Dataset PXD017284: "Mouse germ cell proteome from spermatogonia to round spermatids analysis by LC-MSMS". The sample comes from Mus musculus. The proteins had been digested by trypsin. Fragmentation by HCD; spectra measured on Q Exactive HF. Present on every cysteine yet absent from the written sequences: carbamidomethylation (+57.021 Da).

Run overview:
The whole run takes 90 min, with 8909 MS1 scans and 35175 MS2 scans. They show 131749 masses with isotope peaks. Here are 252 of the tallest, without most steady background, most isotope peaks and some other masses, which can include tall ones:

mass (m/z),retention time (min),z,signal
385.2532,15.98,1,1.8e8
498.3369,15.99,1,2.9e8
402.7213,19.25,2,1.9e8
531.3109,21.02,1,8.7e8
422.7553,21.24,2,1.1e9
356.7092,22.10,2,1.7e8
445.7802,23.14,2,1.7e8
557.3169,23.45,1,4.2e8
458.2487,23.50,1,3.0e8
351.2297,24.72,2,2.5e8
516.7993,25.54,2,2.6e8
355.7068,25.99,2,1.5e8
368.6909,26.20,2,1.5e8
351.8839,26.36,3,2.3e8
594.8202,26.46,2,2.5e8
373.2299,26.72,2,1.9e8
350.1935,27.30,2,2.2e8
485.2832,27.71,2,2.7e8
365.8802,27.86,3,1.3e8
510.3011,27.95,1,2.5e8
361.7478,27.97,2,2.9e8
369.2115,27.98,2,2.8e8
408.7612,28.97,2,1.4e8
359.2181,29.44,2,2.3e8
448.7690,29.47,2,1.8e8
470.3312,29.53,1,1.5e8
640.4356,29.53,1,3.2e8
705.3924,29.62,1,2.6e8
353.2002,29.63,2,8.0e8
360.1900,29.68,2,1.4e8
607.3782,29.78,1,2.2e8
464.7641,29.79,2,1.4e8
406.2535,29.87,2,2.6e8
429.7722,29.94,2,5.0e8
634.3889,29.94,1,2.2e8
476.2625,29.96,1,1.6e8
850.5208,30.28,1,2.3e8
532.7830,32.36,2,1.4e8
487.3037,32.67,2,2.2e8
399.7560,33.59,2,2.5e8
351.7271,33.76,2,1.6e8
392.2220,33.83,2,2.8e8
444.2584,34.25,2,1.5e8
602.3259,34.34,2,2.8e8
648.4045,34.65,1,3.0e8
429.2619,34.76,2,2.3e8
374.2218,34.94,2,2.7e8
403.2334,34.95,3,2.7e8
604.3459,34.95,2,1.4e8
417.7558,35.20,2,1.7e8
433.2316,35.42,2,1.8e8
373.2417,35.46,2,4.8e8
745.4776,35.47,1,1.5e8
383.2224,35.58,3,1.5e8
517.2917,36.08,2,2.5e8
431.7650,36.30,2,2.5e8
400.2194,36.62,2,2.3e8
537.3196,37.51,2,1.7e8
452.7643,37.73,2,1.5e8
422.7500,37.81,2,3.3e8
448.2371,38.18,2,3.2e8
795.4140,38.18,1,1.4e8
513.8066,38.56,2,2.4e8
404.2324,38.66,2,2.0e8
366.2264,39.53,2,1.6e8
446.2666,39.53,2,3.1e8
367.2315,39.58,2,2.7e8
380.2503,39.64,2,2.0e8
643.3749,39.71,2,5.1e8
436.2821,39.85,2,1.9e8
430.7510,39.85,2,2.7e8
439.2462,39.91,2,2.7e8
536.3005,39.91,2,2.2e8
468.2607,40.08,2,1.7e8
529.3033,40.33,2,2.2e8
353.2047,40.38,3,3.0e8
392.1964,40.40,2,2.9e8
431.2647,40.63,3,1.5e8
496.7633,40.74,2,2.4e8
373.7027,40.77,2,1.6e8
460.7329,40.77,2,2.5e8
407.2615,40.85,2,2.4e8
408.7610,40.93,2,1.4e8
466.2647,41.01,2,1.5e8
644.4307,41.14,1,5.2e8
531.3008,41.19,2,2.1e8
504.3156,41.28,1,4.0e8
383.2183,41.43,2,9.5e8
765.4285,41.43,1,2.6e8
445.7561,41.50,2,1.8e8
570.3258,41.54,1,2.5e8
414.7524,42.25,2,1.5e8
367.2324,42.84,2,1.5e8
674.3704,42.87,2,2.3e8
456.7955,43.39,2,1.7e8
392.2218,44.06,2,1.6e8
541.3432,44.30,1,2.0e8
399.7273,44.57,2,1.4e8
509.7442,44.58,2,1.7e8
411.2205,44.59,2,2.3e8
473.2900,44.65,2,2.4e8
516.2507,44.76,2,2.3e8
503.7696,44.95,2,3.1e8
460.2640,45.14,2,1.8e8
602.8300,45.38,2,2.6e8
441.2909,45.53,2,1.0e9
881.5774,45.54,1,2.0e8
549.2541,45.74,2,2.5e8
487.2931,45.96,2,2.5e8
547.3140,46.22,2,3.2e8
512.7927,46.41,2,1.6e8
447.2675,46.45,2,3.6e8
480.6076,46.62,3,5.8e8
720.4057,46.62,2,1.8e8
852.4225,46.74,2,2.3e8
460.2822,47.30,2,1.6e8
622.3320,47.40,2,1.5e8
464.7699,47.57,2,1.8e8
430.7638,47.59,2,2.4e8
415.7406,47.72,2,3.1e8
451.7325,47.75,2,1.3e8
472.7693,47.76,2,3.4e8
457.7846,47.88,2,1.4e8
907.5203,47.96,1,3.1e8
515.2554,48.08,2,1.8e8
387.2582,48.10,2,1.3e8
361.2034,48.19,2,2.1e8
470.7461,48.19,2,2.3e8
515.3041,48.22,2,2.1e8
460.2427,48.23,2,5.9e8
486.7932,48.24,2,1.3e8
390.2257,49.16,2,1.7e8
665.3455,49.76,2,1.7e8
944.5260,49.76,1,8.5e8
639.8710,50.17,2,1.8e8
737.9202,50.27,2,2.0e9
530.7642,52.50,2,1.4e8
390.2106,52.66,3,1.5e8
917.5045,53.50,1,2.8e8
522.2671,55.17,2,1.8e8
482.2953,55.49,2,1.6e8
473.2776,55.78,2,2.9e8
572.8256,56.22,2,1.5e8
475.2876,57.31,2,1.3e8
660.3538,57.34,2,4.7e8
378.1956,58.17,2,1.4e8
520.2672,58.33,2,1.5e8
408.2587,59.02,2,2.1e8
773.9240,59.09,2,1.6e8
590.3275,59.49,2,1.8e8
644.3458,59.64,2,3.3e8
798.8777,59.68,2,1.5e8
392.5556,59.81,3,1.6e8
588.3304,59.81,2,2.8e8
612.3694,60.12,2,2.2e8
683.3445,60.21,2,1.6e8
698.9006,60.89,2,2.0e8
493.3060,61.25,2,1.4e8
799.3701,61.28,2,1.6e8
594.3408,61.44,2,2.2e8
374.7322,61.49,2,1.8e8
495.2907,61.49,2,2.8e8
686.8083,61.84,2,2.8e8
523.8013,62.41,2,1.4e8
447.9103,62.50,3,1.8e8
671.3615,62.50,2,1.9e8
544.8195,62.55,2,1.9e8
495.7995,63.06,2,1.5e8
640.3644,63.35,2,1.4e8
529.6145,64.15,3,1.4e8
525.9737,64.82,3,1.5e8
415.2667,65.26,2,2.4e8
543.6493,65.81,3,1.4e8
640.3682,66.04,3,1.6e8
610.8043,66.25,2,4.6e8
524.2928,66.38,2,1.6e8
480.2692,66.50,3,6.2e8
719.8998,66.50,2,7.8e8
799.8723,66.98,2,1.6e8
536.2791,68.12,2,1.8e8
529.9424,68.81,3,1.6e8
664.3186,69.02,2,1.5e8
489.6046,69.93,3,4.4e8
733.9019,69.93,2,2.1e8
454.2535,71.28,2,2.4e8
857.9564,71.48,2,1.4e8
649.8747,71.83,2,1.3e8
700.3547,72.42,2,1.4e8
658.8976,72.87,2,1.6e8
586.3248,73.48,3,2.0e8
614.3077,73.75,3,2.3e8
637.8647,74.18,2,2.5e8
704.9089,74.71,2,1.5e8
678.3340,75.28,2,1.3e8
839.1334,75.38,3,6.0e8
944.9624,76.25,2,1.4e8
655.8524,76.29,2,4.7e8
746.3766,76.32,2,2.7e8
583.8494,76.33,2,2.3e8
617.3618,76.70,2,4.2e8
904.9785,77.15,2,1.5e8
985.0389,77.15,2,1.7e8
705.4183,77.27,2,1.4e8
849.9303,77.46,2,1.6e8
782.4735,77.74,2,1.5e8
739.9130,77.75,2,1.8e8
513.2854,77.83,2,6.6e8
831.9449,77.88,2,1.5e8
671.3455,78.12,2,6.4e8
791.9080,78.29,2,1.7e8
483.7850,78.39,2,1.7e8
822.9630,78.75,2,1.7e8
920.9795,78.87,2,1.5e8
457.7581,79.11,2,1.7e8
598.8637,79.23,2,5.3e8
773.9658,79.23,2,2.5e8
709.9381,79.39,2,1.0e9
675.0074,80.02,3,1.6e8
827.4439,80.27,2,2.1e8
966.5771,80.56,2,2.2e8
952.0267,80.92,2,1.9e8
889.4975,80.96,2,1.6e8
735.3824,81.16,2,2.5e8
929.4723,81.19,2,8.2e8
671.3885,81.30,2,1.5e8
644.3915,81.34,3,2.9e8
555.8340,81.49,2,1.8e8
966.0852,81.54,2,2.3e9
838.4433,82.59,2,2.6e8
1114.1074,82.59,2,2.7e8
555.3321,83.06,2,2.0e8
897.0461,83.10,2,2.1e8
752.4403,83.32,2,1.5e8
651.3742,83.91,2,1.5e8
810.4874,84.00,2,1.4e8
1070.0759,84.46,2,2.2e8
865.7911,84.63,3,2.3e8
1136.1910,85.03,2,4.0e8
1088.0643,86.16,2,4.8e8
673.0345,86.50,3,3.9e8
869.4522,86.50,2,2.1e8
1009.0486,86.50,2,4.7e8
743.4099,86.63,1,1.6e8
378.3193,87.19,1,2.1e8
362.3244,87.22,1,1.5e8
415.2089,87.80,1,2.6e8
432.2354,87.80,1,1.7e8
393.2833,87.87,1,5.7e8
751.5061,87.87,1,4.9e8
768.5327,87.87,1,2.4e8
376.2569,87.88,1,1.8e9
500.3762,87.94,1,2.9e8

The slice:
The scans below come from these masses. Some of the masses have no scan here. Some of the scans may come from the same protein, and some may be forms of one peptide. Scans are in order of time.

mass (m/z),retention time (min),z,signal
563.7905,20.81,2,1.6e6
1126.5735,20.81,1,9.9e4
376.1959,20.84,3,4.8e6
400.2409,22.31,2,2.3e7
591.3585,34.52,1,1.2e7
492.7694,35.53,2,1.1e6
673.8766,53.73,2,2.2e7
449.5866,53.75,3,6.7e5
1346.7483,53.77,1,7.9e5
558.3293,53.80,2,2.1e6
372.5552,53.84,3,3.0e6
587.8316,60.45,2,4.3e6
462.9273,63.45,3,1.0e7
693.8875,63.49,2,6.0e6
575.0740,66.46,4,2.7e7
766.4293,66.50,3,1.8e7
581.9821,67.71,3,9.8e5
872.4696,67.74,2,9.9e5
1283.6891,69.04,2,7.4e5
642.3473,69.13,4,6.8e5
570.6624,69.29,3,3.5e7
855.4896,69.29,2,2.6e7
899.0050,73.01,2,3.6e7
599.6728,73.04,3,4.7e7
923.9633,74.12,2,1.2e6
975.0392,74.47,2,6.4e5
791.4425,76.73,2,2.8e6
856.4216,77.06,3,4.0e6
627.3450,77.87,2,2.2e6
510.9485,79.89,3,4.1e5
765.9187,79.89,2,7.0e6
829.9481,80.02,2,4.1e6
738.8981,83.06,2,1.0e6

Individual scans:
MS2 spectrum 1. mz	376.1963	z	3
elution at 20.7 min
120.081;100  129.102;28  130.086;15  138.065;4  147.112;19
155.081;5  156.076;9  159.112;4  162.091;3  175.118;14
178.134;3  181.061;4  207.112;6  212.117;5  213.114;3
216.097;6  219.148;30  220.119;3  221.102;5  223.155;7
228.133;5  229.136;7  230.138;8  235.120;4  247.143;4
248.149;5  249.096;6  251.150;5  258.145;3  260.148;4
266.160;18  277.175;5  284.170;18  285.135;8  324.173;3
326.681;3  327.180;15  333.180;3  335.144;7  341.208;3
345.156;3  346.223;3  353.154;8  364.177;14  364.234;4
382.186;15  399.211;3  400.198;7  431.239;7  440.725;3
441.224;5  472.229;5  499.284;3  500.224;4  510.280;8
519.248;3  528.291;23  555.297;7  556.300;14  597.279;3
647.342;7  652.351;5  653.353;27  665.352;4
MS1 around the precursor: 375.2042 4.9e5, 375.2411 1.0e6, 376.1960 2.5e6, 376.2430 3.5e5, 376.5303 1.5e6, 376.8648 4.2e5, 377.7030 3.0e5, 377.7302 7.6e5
Explained peaks: y1 +K at 147.112, y2 +H at 284.170, y3 +F at 431.239, y4 +P at 528.291, y5 +H at 665.352, y5^2 at 333.180, y7^2 +SQ at 440.725, b2 +VF at 247.143, y1-H2O at 129.102, y1-NH3 at 130.086, y2-H2O at 266.160, y4-H2O at 510.280, a2 at 219.148, SQH-H2O internal at 335.144, SQH internal at 353.154, HPF internal at 382.186, FSQH internal at 500.224, HPFH internal at 519.248, Imm-F at 120.081
Rank 1: VFSQHPFHK [confident]
From: CCAAT/enhancer-binding protein zeta (Cebpz, P53569)

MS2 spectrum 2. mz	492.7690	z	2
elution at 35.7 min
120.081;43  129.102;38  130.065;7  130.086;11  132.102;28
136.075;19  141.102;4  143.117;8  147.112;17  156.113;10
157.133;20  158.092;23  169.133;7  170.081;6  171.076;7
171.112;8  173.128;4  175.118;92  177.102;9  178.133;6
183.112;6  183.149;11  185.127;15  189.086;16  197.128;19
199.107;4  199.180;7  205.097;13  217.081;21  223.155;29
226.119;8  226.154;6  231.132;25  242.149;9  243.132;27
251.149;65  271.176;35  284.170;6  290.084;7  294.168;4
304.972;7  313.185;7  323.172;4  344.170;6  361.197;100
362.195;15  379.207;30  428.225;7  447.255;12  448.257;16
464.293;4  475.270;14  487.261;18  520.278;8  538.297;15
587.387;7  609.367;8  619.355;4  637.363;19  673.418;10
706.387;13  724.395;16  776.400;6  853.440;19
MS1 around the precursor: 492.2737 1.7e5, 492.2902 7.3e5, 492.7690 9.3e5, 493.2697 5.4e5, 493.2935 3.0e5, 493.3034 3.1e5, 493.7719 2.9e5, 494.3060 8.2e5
Explained peaks: y1 +L at 132.102, b2 +KP at 226.154, b6 at 538.297, b7 +V at 637.363, b8 +S at 724.395, b9 +E at 853.440, y2-H2O at 243.132, b7-H2O at 619.355, b8-H2O at 706.387, a7 at 609.367
Rank 1: KPAGPSVSEL [probable]
From: Histone H1.1 (H1-1, P43275)

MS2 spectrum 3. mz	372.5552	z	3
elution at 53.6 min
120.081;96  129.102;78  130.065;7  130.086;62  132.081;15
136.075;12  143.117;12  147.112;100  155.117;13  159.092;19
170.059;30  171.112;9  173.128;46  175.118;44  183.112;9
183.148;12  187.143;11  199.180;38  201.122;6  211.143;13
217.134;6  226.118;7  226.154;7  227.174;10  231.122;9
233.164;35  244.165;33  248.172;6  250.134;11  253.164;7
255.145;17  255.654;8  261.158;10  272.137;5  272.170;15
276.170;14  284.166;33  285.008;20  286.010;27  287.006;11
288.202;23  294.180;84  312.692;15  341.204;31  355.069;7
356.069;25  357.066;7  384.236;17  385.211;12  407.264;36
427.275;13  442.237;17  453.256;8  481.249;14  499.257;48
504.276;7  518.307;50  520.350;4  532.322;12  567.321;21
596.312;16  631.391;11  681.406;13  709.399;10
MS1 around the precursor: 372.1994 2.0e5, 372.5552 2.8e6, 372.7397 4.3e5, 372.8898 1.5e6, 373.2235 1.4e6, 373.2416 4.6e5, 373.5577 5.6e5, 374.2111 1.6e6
Explained peaks: y1 +K at 147.112, y2 +F at 294.180, y3 +I at 407.264, y4 +L at 520.350, b4 at 384.236, b5 +D at 499.257, b5^2 at 250.134, b6 +P at 596.312, b7 +L at 709.399, y1-H2O at 129.102, y1-NH3 at 130.086, y2-H2O at 276.170, b5-H2O at 481.249, a7 at 681.406, GLRD internal at 442.237, Imm-F at 120.081
Rank 1: GGLRDPLIFK [confident]
From: Lysine-specific demethylase 2A (Kdm2a, P59997)

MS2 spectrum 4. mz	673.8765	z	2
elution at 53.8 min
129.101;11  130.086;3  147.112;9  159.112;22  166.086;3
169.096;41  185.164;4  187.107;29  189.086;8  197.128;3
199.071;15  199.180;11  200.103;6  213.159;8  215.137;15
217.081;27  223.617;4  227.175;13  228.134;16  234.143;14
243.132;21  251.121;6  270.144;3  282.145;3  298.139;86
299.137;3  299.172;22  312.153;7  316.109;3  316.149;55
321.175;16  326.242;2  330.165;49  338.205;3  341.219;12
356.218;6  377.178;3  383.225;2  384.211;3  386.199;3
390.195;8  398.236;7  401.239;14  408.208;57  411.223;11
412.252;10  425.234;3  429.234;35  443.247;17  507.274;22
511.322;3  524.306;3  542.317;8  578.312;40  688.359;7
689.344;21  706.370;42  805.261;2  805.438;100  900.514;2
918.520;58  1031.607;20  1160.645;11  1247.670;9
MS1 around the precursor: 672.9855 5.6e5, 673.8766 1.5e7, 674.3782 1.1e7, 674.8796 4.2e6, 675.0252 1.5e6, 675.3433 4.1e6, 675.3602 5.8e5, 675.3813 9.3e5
Explained peaks: y1 +K at 147.112, y2 +S at 234.143, y3 +S at 321.175, y4 +S at 408.208, y5 +V at 507.274, y6 +A at 578.312, y7 +Q at 706.370, y8 +V at 805.438, y9 +I at 918.520, y10 +L at 1031.607, y11 +E at 1160.645, y12 +S at 1247.670, b2 +VS at 187.107, b3 +E at 316.149, b4 +L at 429.234, b5 +I at 542.317, y1-H2O at 129.101, y1-NH3 at 130.086, y4-H2O at 390.195, y7-H2O at 688.359, y7-NH3 at 689.344, y9-H2O at 900.514, b2-H2O at 169.096, b3-H2O at 298.139, b4-H2O at 411.223, b5-H2O at 524.306, a2 at 159.112, a4 at 401.239, IV-CO internal at 185.164, SE-CO internal at 189.086, SE-H2O internal at 199.071, LI-CO internal at 199.180, QA internal at 200.103, IV internal at 213.159, EL-CO internal at 215.137, SE internal at 217.081, LI internal at 227.175, VQ internal at 228.134, EL internal at 243.132, VQA internal at 299.172, SEL-H2O internal at 312.153, LIV internal at 326.242, SEL internal at 330.165, ELI-H2O internal at 338.205, IVQ internal at 341.219, ELI internal at 356.218, QAVS internal at 386.199, VQAV internal at 398.236, IVQA internal at 412.252, SELI internal at 443.247
Rank 1: VSELIVQAVSSSK [confident]
From: Histone H1.1 (H1-1, P43275)

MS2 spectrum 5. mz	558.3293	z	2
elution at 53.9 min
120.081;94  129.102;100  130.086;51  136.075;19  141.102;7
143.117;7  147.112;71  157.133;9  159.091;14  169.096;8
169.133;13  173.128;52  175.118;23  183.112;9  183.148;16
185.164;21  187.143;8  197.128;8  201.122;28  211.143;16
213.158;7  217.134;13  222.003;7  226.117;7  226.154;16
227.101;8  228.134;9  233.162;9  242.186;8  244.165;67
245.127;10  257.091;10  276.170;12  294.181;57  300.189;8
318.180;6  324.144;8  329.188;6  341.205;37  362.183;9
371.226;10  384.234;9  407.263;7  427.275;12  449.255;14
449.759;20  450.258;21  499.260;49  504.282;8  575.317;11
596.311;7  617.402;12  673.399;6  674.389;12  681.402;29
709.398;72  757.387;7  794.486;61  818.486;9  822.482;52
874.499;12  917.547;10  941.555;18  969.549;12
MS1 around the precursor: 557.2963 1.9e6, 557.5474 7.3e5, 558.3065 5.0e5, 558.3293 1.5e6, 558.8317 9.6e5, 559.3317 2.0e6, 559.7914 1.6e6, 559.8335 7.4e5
The same neutral mass as scan 3, in a different charge state and at about the same time. The peaks in common include scan 3's b4, b5, b6, b7, y1, y2 and y3.
Explained peaks: y1 +K at 147.112, y2 +F at 294.181, y3 +I at 407.263, y5 +PL at 617.402, b3 +GGL at 228.134, b4 +R at 384.234, b5 +D at 499.260, b6 +P at 596.311, b7 +L at 709.398, b8 +I at 822.482, b9 +F at 969.549, y1-H2O at 129.102, y1-NH3 at 130.086, y2-H2O at 276.170, a7 at 681.402, a8 at 794.486, a9 at 941.555, Imm-F at 120.081
Rank 1: GGLRDPLIFK [confident]
From: Lysine-specific demethylase 2A (Kdm2a, P59997)

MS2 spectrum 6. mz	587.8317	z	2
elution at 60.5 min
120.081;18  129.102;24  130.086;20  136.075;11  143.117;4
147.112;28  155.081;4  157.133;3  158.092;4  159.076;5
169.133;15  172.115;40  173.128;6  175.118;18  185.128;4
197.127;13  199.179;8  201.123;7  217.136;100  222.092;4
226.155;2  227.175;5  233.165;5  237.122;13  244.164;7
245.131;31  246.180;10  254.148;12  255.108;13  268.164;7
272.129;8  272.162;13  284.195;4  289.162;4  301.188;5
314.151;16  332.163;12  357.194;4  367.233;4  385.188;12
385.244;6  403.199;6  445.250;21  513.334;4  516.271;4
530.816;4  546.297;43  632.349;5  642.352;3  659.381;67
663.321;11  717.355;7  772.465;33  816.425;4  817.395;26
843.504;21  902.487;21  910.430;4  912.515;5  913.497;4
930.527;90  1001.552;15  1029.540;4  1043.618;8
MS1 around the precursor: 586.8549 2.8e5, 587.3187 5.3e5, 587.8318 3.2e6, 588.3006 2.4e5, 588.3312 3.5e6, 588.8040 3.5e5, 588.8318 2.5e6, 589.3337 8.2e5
Explained peaks: y1 +R at 175.118, y2 +N at 289.162, y4 +GV at 445.250, y5 +T at 546.297, y6 +L at 659.381, y7 +I at 772.465, y8 +A at 843.504, y9 +S at 930.527, y10 +L at 1043.618, b2 +ML at 245.131, b3 +S at 332.163, b4 +A at 403.199, y1-NH3 at 158.092, y6-NH3 at 642.352, y9-H2O at 912.515, b3-H2O at 314.151, b4-H2O at 385.188, a2 at 217.136, AI-CO internal at 157.133, SA internal at 159.076, LS-CO internal at 173.128, AI internal at 185.128, IL-CO internal at 199.179, LS internal at 201.123, IL internal at 227.175, LSAI internal at 385.244
Rank 1: MLSAILTGVNR [confident]
From: CCAAT/enhancer-binding protein zeta (Cebpz, P53569)

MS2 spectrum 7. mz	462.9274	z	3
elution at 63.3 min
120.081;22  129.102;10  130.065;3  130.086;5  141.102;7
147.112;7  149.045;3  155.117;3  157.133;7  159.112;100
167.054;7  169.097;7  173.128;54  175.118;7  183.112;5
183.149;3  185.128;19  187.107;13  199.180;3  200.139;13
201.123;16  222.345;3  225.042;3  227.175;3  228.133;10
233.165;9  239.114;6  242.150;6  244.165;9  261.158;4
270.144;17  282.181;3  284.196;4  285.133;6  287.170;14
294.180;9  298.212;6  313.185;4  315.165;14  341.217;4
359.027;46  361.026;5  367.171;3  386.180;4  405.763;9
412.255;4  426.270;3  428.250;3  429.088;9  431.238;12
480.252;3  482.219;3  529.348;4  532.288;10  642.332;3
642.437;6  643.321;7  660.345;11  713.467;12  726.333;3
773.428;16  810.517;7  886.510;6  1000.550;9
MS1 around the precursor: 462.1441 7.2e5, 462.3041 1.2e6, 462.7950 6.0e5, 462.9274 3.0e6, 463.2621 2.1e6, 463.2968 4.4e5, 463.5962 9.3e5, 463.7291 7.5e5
Explained peaks: y1 +K at 147.112, y2 +F at 294.180, y3 +H at 431.238, y4 +T at 532.288, y5 +Q at 660.345, y6 +L at 773.428, y7 +L at 886.510, y8 +N at 1000.550, b2 +SV at 187.107, y1-H2O at 129.102, y1-NH3 at 130.086, y5-H2O at 642.332, y5-NH3 at 643.321, b2-H2O at 169.097, a2 at 159.112, SLN internal at 315.165, LNL internal at 341.217, QTH internal at 367.171, THF internal at 386.180, SLNL internal at 428.250, LQTH internal at 480.252, Imm-F at 120.081
Rank 1: SVSLNLLQTHFK [confident]
From: Triacylglycerol hydrolase DDHD2 (Ddhd2, Q80Y98)

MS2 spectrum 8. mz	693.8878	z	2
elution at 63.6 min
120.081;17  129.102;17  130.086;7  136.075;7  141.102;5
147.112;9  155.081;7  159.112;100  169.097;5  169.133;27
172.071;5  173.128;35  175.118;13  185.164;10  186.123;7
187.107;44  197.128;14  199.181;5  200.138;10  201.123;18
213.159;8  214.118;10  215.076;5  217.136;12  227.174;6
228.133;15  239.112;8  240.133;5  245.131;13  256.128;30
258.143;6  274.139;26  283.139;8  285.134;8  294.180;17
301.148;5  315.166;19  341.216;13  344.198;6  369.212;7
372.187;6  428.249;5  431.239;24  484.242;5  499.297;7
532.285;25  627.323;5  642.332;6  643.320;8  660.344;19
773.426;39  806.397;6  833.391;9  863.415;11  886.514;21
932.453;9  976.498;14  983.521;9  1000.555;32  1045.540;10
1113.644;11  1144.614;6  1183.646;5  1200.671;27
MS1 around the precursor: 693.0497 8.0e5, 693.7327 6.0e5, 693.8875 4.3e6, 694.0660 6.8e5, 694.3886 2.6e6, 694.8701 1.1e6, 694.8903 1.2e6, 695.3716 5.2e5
The same neutral mass as scan 7, at another charge and at about the same time. Shared peaks include that scan's y1, y2, y3, y4, y5, y6, y7 and y8.
Explained peaks: y1 +K at 147.112, y2 +F at 294.180, y3 +H at 431.239, y4 +T at 532.285, y5 +Q at 660.344, y6 +L at 773.426, y7 +L at 886.514, y8 +N at 1000.555, y9 +L at 1113.644, y10 +S at 1200.671, b2 +SV at 187.107, b3 +S at 274.139, y1-H2O at 129.102, y1-NH3 at 130.086, y5-H2O at 642.332, y5-NH3 at 643.320, y8-NH3 at 983.521, y10-NH3 at 1183.646, b2-H2O at 169.097, b3-H2O at 256.128, b4-H2O at 369.212, b5-NH3 at 484.242, a2 at 159.112, SL-CO internal at 173.128, LL-CO internal at 199.181, LN-CO internal at 200.138, SL internal at 201.123, LL internal at 227.174, LN internal at 228.133, TH internal at 239.112, HF internal at 285.134, SLN internal at 315.166, LNL internal at 341.216, SLNL internal at 428.249, Imm-F at 120.081
Rank 1: SVSLNLLQTHFK [confident]
From: Triacylglycerol hydrolase DDHD2 (Ddhd2, Q80Y98)

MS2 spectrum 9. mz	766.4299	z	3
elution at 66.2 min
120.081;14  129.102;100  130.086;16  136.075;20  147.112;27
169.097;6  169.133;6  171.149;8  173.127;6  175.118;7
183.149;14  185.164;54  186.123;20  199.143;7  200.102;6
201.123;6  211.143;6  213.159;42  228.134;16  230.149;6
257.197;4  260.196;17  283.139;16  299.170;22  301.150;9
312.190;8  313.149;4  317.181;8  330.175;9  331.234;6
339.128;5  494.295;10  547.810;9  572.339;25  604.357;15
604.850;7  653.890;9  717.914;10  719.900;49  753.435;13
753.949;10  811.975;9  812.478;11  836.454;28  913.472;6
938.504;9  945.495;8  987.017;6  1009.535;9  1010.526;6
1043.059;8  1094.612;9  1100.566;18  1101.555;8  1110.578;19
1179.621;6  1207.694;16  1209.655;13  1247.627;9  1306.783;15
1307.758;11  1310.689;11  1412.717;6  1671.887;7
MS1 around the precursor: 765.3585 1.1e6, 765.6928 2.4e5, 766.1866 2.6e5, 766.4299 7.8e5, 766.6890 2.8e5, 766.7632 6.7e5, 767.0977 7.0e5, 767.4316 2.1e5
Explained peaks: y1 +R at 175.118, b2 +KK at 257.197, b2^2 at 129.102, b11 at 1094.612, b11^2 at 547.810, b12 +I at 1207.694, b12^2 at 604.357, b13 +V at 1306.783, b13^2 at 653.890, b14^2 +Q at 717.914, b15^2 +A at 753.435, VQA internal at 299.170, AGPS internal at 313.149
Rank 1: KKPAGPSVSELIVQAVSSSKER [probable]
From: Histone H1.1 (H1-1, P43275)

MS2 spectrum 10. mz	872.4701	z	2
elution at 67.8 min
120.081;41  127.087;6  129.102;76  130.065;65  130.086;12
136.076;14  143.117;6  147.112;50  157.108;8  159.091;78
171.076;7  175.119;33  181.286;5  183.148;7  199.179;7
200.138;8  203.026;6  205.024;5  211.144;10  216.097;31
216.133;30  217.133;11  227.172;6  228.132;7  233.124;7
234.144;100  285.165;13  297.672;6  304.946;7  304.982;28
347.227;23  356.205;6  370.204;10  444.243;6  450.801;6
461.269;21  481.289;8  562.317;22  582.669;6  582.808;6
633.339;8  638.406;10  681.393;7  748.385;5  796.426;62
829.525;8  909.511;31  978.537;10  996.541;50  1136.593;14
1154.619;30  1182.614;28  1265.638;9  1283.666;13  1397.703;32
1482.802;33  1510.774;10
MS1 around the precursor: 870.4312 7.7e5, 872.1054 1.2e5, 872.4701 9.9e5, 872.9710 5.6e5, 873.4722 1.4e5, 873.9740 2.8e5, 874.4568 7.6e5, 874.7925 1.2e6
Explained peaks: y1 +K at 147.112, y2 +S at 234.144, y3 +I at 347.227, y4 +N at 461.269, y5 +T at 562.317, y6 +W at 748.385, b2 +RQ at 285.165, b4 +PV at 481.289, b6 +SL at 681.393, b7 +D at 796.426, b8 +L at 909.511, b9 +S at 996.541, b10 +W at 1182.614, b11 +T at 1283.666, b12 +N at 1397.703, b13 +I at 1510.774, y1-H2O at 129.102, y1-NH3 at 130.086, y2-H2O at 216.133, y4-NH3 at 444.243, b9-H2O at 978.537, b10-H2O^2 at 582.808, b11-H2O at 1265.638, b11-H2O^2 at 633.339, a10 at 1154.619, a13 at 1482.802, NI-CO internal at 200.138, TN internal at 216.097, NI internal at 228.132, Imm-W at 159.091
Rank 1: RQPVSLDLSWTNISK [confident]
From: Lysine-specific demethylase 2A (Kdm2a, P59997) (or a close relative)

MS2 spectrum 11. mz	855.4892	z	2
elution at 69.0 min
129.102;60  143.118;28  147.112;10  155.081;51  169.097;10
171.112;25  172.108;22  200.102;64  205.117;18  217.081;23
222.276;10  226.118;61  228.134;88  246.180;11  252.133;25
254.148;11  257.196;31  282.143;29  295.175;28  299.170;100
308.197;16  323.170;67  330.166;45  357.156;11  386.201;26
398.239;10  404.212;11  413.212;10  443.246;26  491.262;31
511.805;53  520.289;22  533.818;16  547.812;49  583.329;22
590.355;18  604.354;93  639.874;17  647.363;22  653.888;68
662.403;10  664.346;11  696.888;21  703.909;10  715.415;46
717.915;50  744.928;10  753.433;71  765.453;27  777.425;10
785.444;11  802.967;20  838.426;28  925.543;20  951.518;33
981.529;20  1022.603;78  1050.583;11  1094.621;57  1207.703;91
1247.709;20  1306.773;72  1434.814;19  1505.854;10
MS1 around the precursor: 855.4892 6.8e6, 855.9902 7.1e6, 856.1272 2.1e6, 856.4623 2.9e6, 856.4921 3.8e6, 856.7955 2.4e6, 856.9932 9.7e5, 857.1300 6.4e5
Against scan 9, this peptide measures about 587.30 Da lighter. Shared peaks include that scan's b11, b11^2, b12, b12^2, b13, b13^2, b14^2 and b15^2.
Explained peaks: y2 +VS at 205.117, y4 +QA at 404.212, b2 +KK at 257.196, b8 at 765.453, b10 +SE at 981.529, b10^2 at 491.262, b11 +L at 1094.621, b11^2 at 547.812, b12 +I at 1207.703, b12^2 at 604.354, b13 +V at 1306.773, b13^2 at 653.888, b14 +Q at 1434.814, b14^2 at 717.915, b15 +A at 1505.854, b15^2 at 753.433, b16^2 +V at 802.967, y4-H2O at 386.201, b15-NH3^2 at 744.928, PAG internal at 226.118, VQA internal at 299.170, PAGP internal at 323.170, SEL internal at 330.166, VQAV internal at 398.239, SELI internal at 443.246
Rank 1: KKPAGPSVSELIVQAVS [confident]
From: Histone H1.1 (H1-1, P43275)

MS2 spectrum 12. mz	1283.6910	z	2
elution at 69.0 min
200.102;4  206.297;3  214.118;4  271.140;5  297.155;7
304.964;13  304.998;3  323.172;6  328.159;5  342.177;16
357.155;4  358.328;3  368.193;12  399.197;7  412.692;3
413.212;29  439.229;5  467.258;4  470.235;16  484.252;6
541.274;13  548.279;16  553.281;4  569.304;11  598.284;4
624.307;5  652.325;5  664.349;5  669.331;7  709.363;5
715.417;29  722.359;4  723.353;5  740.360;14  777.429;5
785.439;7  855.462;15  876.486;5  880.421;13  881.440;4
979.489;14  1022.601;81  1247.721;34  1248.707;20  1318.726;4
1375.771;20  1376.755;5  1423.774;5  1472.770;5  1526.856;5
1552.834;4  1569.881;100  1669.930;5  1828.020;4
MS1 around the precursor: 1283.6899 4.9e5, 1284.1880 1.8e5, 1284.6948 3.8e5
Explained peaks: y7 at 715.417, y10 +PPL at 1022.601, y13 +PGA at 1247.721, y15 +GA at 1375.771, y17 +PP at 1569.881, y17^2 at 785.439, b3 +GAA at 200.102, b4 +A at 271.140, b5 +A at 342.177, b6 +A at 413.212, b7 +A at 484.252, b8 +G at 541.274, b9 +Q at 669.331, b10 +A at 740.360, y17-NH3 at 1552.834, y19-H2O^2 at 876.486, b10-H2O at 722.359, b10-NH3 at 723.353, b12-H2O at 880.421, b13-H2O at 979.489, AAA internal at 214.118, APGA internal at 297.155, PPGA internal at 323.172, AAGQ internal at 328.159
Rank 1: GAAAAAAGQAGTVPPGAPGAPPLPGMAIVK [probable]
From: Transcription intermediary factor 1-beta (Trim28, Q62318)

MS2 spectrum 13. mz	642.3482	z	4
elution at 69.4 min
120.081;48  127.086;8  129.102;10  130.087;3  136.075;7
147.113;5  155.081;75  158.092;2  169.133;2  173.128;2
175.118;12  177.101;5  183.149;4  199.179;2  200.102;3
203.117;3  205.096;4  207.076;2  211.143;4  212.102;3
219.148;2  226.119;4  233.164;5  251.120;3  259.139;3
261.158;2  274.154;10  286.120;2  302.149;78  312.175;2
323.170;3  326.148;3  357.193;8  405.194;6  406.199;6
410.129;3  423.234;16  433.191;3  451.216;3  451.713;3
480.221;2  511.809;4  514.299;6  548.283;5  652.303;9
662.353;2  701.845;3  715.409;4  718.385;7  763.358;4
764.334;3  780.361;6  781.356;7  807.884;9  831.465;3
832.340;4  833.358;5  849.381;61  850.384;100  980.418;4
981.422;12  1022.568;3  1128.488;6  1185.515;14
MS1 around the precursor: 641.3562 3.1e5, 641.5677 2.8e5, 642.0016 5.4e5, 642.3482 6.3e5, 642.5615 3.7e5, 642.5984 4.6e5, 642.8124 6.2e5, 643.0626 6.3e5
Explained peaks: y1 +K at 147.113, y7 at 715.409, y10^2 +PPL at 511.809, b3 +GAA at 200.102, y1-H2O at 129.102, y1-NH3 at 130.087, b9-NH3 at 652.303, b11-NH3 at 780.361
Rank 1: GAAAAAAGQAGTVPPGAPGAPPLPGMAIVK [possible]
From: Transcription intermediary factor 1-beta (Trim28, Q62318), if the peptide is right

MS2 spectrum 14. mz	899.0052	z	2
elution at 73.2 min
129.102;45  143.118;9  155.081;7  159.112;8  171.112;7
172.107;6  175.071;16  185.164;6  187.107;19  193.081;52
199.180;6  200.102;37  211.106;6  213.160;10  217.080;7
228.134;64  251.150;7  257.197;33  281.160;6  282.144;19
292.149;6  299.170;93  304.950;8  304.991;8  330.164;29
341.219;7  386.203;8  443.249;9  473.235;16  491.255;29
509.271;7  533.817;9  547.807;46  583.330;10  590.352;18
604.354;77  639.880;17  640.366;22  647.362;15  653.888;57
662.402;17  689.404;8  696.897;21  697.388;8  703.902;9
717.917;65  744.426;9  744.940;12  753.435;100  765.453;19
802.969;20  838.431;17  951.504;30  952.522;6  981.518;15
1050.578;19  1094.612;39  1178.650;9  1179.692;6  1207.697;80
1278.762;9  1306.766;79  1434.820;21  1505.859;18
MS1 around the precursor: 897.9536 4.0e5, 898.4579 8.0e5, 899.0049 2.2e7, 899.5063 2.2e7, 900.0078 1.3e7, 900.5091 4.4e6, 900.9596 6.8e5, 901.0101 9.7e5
Relative to scan 11, this peptide measures about 87.03 Da heavier. Recurring here: scan 11's b12^2, b13, b13^2, b14, b14^2, b15, b15^2 and b16^2. Moved by the same mass: scan 11's y2 to 292.149 (y3 here).
Explained peaks: y2 +SS at 193.081, y3 +V at 292.149, b2 +KK at 257.197, b8 at 765.453, b11 +SEL at 1094.612, b11^2 at 547.807, b12 +I at 1207.697, b12^2 at 604.354, b13 +V at 1306.766, b13^2 at 653.888, b14 +Q at 1434.820, b14^2 at 717.917, b15 +A at 1505.859, b15^2 at 753.435, b16^2 +V at 802.969, y2-H2O at 175.071, y5-H2O at 473.235, b15-H2O^2 at 744.426, AV-CO internal at 143.118, GP internal at 155.081, SV-CO internal at 159.112, AV internal at 171.112, QA-CO internal at 172.107, IV-CO internal at 185.164, SV internal at 187.107, QA internal at 200.102, IV internal at 213.160, SE internal at 217.080, VQ internal at 228.134, VQA internal at 299.170, SEL internal at 330.164, IVQ internal at 341.219, QAVS internal at 386.203, SELI internal at 443.249, PAGPSV internal at 509.271
Rank 1: KKPAGPSVSELIVQAVSS [confident]
From: Histone H1.1 (H1-1, P43275)

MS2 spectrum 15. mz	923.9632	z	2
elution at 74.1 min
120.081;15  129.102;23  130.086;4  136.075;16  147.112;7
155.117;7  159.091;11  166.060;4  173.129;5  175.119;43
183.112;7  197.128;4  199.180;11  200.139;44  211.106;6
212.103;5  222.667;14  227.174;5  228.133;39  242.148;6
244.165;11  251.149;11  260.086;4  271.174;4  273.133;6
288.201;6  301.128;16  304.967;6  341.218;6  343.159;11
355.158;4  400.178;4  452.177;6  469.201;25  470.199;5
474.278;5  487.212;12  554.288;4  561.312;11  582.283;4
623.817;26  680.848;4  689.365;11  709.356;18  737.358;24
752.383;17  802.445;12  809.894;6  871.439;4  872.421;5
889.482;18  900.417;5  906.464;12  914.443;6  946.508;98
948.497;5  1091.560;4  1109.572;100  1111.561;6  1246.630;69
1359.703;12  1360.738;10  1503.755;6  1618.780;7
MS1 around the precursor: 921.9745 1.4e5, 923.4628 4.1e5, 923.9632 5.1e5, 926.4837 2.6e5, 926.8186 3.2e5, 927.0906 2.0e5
Explained peaks: y1 +R at 175.119, y2 +L at 288.201, y3 +W at 474.278, y4 +S at 561.312, y5 +Q at 689.365, y6 +L at 802.445, y7 +S at 889.482, y8 +G at 946.508, y9 +Y at 1109.572, y10 +H at 1246.630, y10^2 at 623.817, y11 +I at 1359.703, y13 +GS at 1503.755, y13^2 at 752.383, y14 +D at 1618.780, y14^2 at 809.894, b2 +NL at 228.133, b3 +D at 343.159, b4 +G at 400.178, b5 +S at 487.212, b7 +IH at 737.358, b8 +Y at 900.417, y2-NH3 at 271.174, y9-H2O at 1091.560, b2-NH3 at 211.106, b5-H2O at 469.201, b6-H2O at 582.283, a2 at 200.139, a7 at 709.356, a8 at 872.421, p-H2O^2 at 914.443, LQ internal at 242.148, IH internal at 251.149, DGS internal at 260.086, HY-CO internal at 273.133, HY internal at 301.128, Imm-Y at 136.075, Imm-W at 159.091
Rank 1: NLDGSIHYGSLQSWLR isolated at M+1 [confident]
From: Unconventional myosin-IXa (Myo9a, Q8C170)

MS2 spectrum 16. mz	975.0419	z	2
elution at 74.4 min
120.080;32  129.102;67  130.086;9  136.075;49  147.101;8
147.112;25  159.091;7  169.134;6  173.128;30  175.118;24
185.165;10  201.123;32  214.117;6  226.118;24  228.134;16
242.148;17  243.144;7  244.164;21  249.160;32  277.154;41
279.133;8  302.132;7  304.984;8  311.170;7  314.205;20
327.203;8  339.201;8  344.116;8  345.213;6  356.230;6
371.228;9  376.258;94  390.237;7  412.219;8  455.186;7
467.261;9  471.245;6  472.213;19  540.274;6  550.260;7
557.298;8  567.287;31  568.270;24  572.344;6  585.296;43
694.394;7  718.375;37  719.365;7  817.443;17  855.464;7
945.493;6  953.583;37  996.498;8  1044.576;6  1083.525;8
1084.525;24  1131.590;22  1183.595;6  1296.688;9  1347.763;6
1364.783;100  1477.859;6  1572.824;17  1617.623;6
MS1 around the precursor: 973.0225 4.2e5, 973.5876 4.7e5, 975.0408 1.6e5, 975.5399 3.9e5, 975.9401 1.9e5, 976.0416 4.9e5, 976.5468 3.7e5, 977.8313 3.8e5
Explained peaks: y1 +K at 147.112, y8 at 953.583, y12 at 1364.783, y13 +L at 1477.859, b3 +NN(+0.98)N at 344.116, b4 +K at 472.213, b5 +L at 585.296, b9 at 996.498, y1-H2O at 129.102, y1-NH3 at 130.086, y12-NH3 at 1347.763, b4-NH3 at 455.186, b5-H2O at 567.287, b5-NH3 at 568.270, a5 at 557.298, LPQ internal at 339.201, NKL internal at 356.230, LPSN internal at 412.219, PQLQ internal at 467.261
Rank 1: NN(+0.98)NKLPSNLPQLQNLIK [possible] or NNN(+0.98)KLPSNLPQLQNLIK [unlikely] or N(+0.98)NNKLPSNLPQLQNLIK [unlikely]
Too few site-determining ions to place the modification firmly.
From: Protein SDA1 homolog (Sdad1, Q80UZ2), if the peptide is right

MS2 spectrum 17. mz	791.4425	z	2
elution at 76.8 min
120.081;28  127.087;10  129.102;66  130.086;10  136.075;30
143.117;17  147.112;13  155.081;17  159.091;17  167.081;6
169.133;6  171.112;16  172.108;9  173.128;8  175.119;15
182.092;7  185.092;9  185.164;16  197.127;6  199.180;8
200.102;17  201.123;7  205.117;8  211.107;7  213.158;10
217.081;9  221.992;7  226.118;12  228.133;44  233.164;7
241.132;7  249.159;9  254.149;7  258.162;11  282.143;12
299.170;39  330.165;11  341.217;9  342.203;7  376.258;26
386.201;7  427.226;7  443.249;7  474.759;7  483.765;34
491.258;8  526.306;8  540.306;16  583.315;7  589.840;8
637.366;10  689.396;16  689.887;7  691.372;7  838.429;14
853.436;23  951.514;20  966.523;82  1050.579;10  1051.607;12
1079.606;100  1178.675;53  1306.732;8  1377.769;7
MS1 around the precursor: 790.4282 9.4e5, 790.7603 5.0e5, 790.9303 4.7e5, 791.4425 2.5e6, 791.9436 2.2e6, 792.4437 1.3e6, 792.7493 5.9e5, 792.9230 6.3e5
Compared with scan 11, this peptide measures about 128.09 Da lighter. Recurring here: that scan's y2. Moved by the same mass, divided by the ion's charge: that scan's b8 to 637.366 (b7 here), b10 to 853.436 (b9 here), b10^2 to 427.226 (b9^2 here), b11 to 966.523 (b10 here), b11^2 to 483.765 (b10^2 here).
Explained peaks: y2 +VS at 205.117, b7 at 637.366, b9 +SE at 853.436, b9^2 at 427.226, b10 +L at 966.523, b10^2 at 483.765, b11 +I at 1079.606, b11^2 at 540.306, b12 +V at 1178.675, b12^2 at 589.840, b13 +Q at 1306.732, b14 +A at 1377.769, y4-H2O at 386.201, b10-H2O^2 at 474.759, a11 at 1051.607, PAG internal at 226.118, VQA internal at 299.170, SEL internal at 330.165, IVQ internal at 341.217, SELI internal at 443.249
Rank 1: KPAGPSVSELIVQAVS [probable]
From: Histone H1.1 (H1-1, P43275)

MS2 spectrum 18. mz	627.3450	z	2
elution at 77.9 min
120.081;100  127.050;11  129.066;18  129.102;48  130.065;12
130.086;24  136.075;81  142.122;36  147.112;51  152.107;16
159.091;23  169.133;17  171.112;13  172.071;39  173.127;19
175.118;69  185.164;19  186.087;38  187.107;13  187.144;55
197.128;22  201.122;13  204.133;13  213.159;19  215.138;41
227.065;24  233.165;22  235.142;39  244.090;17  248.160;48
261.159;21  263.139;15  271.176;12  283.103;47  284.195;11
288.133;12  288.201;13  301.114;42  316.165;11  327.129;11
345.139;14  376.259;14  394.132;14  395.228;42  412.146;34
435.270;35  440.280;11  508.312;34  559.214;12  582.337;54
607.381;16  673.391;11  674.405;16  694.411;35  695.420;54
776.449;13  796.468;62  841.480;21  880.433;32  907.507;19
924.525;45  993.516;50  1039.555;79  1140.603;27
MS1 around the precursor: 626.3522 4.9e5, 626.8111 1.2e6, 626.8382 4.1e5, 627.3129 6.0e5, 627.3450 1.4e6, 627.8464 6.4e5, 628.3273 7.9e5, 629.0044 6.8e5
Explained peaks: y1 +R at 175.118, y2 +L at 288.201, y3 +F at 435.270, y4 +F at 582.337, y5 +L at 695.420, y6 +T at 796.468, y7 +Q at 924.525, y8 +D at 1039.555, y9 +T at 1140.603, b2 +LT at 215.138, y2-NH3 at 271.176, y7-NH3 at 907.507, b2-H2O at 197.128, a2 at 187.144, TDQ-H2O internal at 327.129, TDQ internal at 345.139, Imm-F at 120.081
Rank 1: LTDQTLFFLR [confident]
From: Lysine-specific demethylase 2A (Kdm2a, P59997)

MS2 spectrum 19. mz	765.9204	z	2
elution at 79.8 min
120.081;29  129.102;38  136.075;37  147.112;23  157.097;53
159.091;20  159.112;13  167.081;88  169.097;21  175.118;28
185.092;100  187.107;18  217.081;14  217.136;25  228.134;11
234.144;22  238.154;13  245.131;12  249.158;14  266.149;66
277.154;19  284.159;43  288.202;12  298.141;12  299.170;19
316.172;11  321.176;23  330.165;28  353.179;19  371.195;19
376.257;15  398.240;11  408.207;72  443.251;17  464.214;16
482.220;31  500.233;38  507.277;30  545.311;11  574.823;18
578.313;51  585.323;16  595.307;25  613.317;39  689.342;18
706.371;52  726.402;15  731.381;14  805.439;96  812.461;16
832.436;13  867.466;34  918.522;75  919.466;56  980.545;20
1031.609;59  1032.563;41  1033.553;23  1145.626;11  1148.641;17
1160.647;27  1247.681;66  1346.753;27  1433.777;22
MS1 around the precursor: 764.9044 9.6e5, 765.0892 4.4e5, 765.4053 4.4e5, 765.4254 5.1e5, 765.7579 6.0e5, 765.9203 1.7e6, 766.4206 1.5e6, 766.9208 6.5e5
Relative to scan 4, the neutral mass is about 184.09 Da heavier. Shared peaks include scan 4's y5, y6, y7, y8, y9, y10, y11 and y12. Shifted by that mass: scan 4's b2 to 371.195 (b4 here), b3 to 500.233 (b5 here), b4 to 613.317 (b6 here), b5 to 726.402 (b7 here).
Explained peaks: y1 +K at 147.112, y2 +S at 234.144, y3 +S at 321.176, y4 +S at 408.207, y5 +V at 507.277, y6 +A at 578.313, y7 +Q at 706.371, y8 +V at 805.439, y9 +I at 918.522, y10 +L at 1031.609, y11 +E at 1160.647, y12 +S at 1247.681, y13 +V at 1346.753, y14 +S at 1433.777, b2 +PS at 185.092, b3 +V at 284.159, b4 +S at 371.195, b5 +E at 500.233, b6 +L at 613.317, b7 +I at 726.402, y1-H2O at 129.102, y7-NH3 at 689.342, b2-H2O at 167.081, b3-H2O at 266.149, b4-H2O at 353.179, b5-H2O at 482.220, b6-H2O at 595.307, a2 at 157.097, a6 at 585.323, SV-CO internal at 159.112, SV-H2O internal at 169.097, SV internal at 187.107, SE internal at 217.081, VQ internal at 228.134, VQA internal at 299.170, SEL internal at 330.165, VQAV internal at 398.240, SELI internal at 443.251
Rank 1: PSVSELIVQAVSSSK [confident]
From: Histone H1.1 (H1-1, P43275)

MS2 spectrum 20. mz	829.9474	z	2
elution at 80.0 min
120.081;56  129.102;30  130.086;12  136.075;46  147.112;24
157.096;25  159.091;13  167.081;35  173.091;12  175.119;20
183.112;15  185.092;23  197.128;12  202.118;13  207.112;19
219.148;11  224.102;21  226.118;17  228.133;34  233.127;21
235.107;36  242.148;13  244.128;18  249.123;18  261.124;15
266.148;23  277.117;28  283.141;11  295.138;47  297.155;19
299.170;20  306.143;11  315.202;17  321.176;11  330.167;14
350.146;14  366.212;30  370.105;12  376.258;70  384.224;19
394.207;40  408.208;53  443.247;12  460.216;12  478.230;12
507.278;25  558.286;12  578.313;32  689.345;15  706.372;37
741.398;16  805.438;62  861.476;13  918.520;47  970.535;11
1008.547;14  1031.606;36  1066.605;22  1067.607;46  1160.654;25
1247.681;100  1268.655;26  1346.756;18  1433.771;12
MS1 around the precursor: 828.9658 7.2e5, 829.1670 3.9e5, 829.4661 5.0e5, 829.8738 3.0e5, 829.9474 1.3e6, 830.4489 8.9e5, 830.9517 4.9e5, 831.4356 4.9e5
Relative to scan 19, the neutral mass is about 128.05 Da heavier. The peaks in common include scan 19's y7, y8, y9, y10, y11, y12, y13 and y14.
Explained peaks: y1 +K at 147.112, y3 +SS at 321.176, y4 +S at 408.208, y5 +V at 507.278, y6 +A at 578.313, y7 +Q at 706.372, y8 +V at 805.438, y9 +I at 918.520, y10 +L at 1031.606, y11 +E at 1160.654, y12 +S at 1247.681, y13 +V at 1346.756, y14 +S at 1433.771, b3 +AGP at 226.118, y1-H2O at 129.102, y1-NH3 at 130.086, y7-NH3 at 689.345, b4-H2O at 295.138, b5-H2O at 394.207, VQA internal at 299.170, SEL internal at 330.167, SELI internal at 443.247
Rank 1: AGPSVSELIVQAVSSSK [confident]
From: Histone H1.1 (H1-1, P43275)

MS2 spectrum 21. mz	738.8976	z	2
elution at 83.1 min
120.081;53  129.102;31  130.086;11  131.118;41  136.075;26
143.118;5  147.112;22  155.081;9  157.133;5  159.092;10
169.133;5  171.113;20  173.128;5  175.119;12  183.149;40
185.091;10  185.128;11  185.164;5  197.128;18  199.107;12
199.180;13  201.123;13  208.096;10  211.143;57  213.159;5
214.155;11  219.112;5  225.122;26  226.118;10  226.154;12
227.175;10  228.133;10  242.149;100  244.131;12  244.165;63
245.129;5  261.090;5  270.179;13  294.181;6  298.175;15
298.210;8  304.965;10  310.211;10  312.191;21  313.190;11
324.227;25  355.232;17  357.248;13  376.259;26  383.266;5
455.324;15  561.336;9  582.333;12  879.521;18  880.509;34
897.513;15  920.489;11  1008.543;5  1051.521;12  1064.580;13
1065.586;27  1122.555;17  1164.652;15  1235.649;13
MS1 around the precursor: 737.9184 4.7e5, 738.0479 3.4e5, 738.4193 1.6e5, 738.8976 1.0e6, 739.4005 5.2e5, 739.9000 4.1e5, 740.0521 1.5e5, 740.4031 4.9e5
Explained peaks: y1 +K at 147.112, y2 +P at 244.165, y3 +L at 357.248, y5 +GF at 561.336, y8 +EMV at 920.489, y9 +M at 1051.521, y10 +A at 1122.555, y11 +L at 1235.649, b2 +LQ at 242.149, b3 +L at 355.232, y1-H2O at 129.102, y1-NH3 at 130.086, y2-H2O at 226.154, b2-NH3 at 225.122, a2 at 214.155, Imm-F at 120.081
Rank 1: LQLAMEMVGFLPK [confident]
From: Unconventional myosin-IXa (Myo9a, Q8C170)

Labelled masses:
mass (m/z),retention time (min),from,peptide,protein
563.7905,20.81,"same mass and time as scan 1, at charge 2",VFSQHPFHK,Cebpz
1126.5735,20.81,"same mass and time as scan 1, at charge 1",VFSQHPFHK,Cebpz
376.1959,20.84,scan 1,VFSQHPFHK,Cebpz
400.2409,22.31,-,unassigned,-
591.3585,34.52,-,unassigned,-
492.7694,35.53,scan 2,KPAGPSVSEL,H1-1
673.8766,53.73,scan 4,VSELIVQAVSSSK,H1-1
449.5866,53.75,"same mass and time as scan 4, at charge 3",VSELIVQAVSSSK,H1-1
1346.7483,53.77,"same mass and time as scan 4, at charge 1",VSELIVQAVSSSK,H1-1
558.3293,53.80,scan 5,GGLRDPLIFK,Kdm2a
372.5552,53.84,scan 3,GGLRDPLIFK,Kdm2a
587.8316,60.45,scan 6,MLSAILTGVNR,Cebpz
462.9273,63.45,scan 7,SVSLNLLQTHFK,Ddhd2
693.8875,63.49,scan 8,SVSLNLLQTHFK,Ddhd2
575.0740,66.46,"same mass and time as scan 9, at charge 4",KKPAGPSVSELIVQAVSSSKER,H1-1
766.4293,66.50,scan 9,KKPAGPSVSELIVQAVSSSKER,H1-1
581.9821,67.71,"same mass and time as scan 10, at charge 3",RQPVSLDLSWTNISK,Kdm2a (or a close relative)
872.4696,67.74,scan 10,RQPVSLDLSWTNISK,Kdm2a (or a close relative)
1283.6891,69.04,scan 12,GAAAAAAGQAGTVPPGAPGAPPLPGMAIVK,Trim28
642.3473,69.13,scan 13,GAAAAAAGQAGTVPPGAPGAPPLPGMAIVK (uncertain),"Trim28, if the peptide is right"
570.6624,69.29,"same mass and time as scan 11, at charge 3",KKPAGPSVSELIVQAVS,H1-1
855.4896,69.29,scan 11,KKPAGPSVSELIVQAVS,H1-1
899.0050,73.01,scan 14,KKPAGPSVSELIVQAVSS,H1-1
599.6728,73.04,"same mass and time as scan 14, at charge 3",KKPAGPSVSELIVQAVSS,H1-1
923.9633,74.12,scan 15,NLDGSIHYGSLQSWLR isolated at M+1,Myo9a
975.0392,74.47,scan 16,NN(+0.98)NKLPSNLPQLQNLIK (only a guess),"Sdad1, if the peptide is right"
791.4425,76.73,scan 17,KPAGPSVSELIVQAVS,H1-1
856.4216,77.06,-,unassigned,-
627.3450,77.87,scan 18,LTDQTLFFLR,Kdm2a
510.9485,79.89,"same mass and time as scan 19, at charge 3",PSVSELIVQAVSSSK,H1-1
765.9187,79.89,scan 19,PSVSELIVQAVSSSK,H1-1
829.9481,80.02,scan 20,AGPSVSELIVQAVSSSK,H1-1
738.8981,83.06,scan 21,LQLAMEMVGFLPK,Myo9a

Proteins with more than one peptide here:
- Scans 1 and 6: 2 peptides of CCAAT/enhancer-binding protein zeta (Cebpz, P53569). These scans cover residues 306-314 and 482-492 of its 1052 residues.
- Scans 2, 4, 9, 11, 14, 17, 19 and 20: 8 peptides of Histone H1.1 (H1-1, P43275). These scans cover residues 35-56 of its 213 residues.
- Scans 3, 5, 10 and 18: 3 peptides of Lysine-specific demethylase 2A (Kdm2a, P59997). These scans cover residues 70-79, 951-965 and 1106-1115 of its 1161 residues. 1 of the peptides could also come from a close relative.
- Scans 15 and 21: 2 peptides of Unconventional myosin-IXa (Myo9a, Q8C170). These scans cover residues 111-126 and 402-414 of its 2542 residues.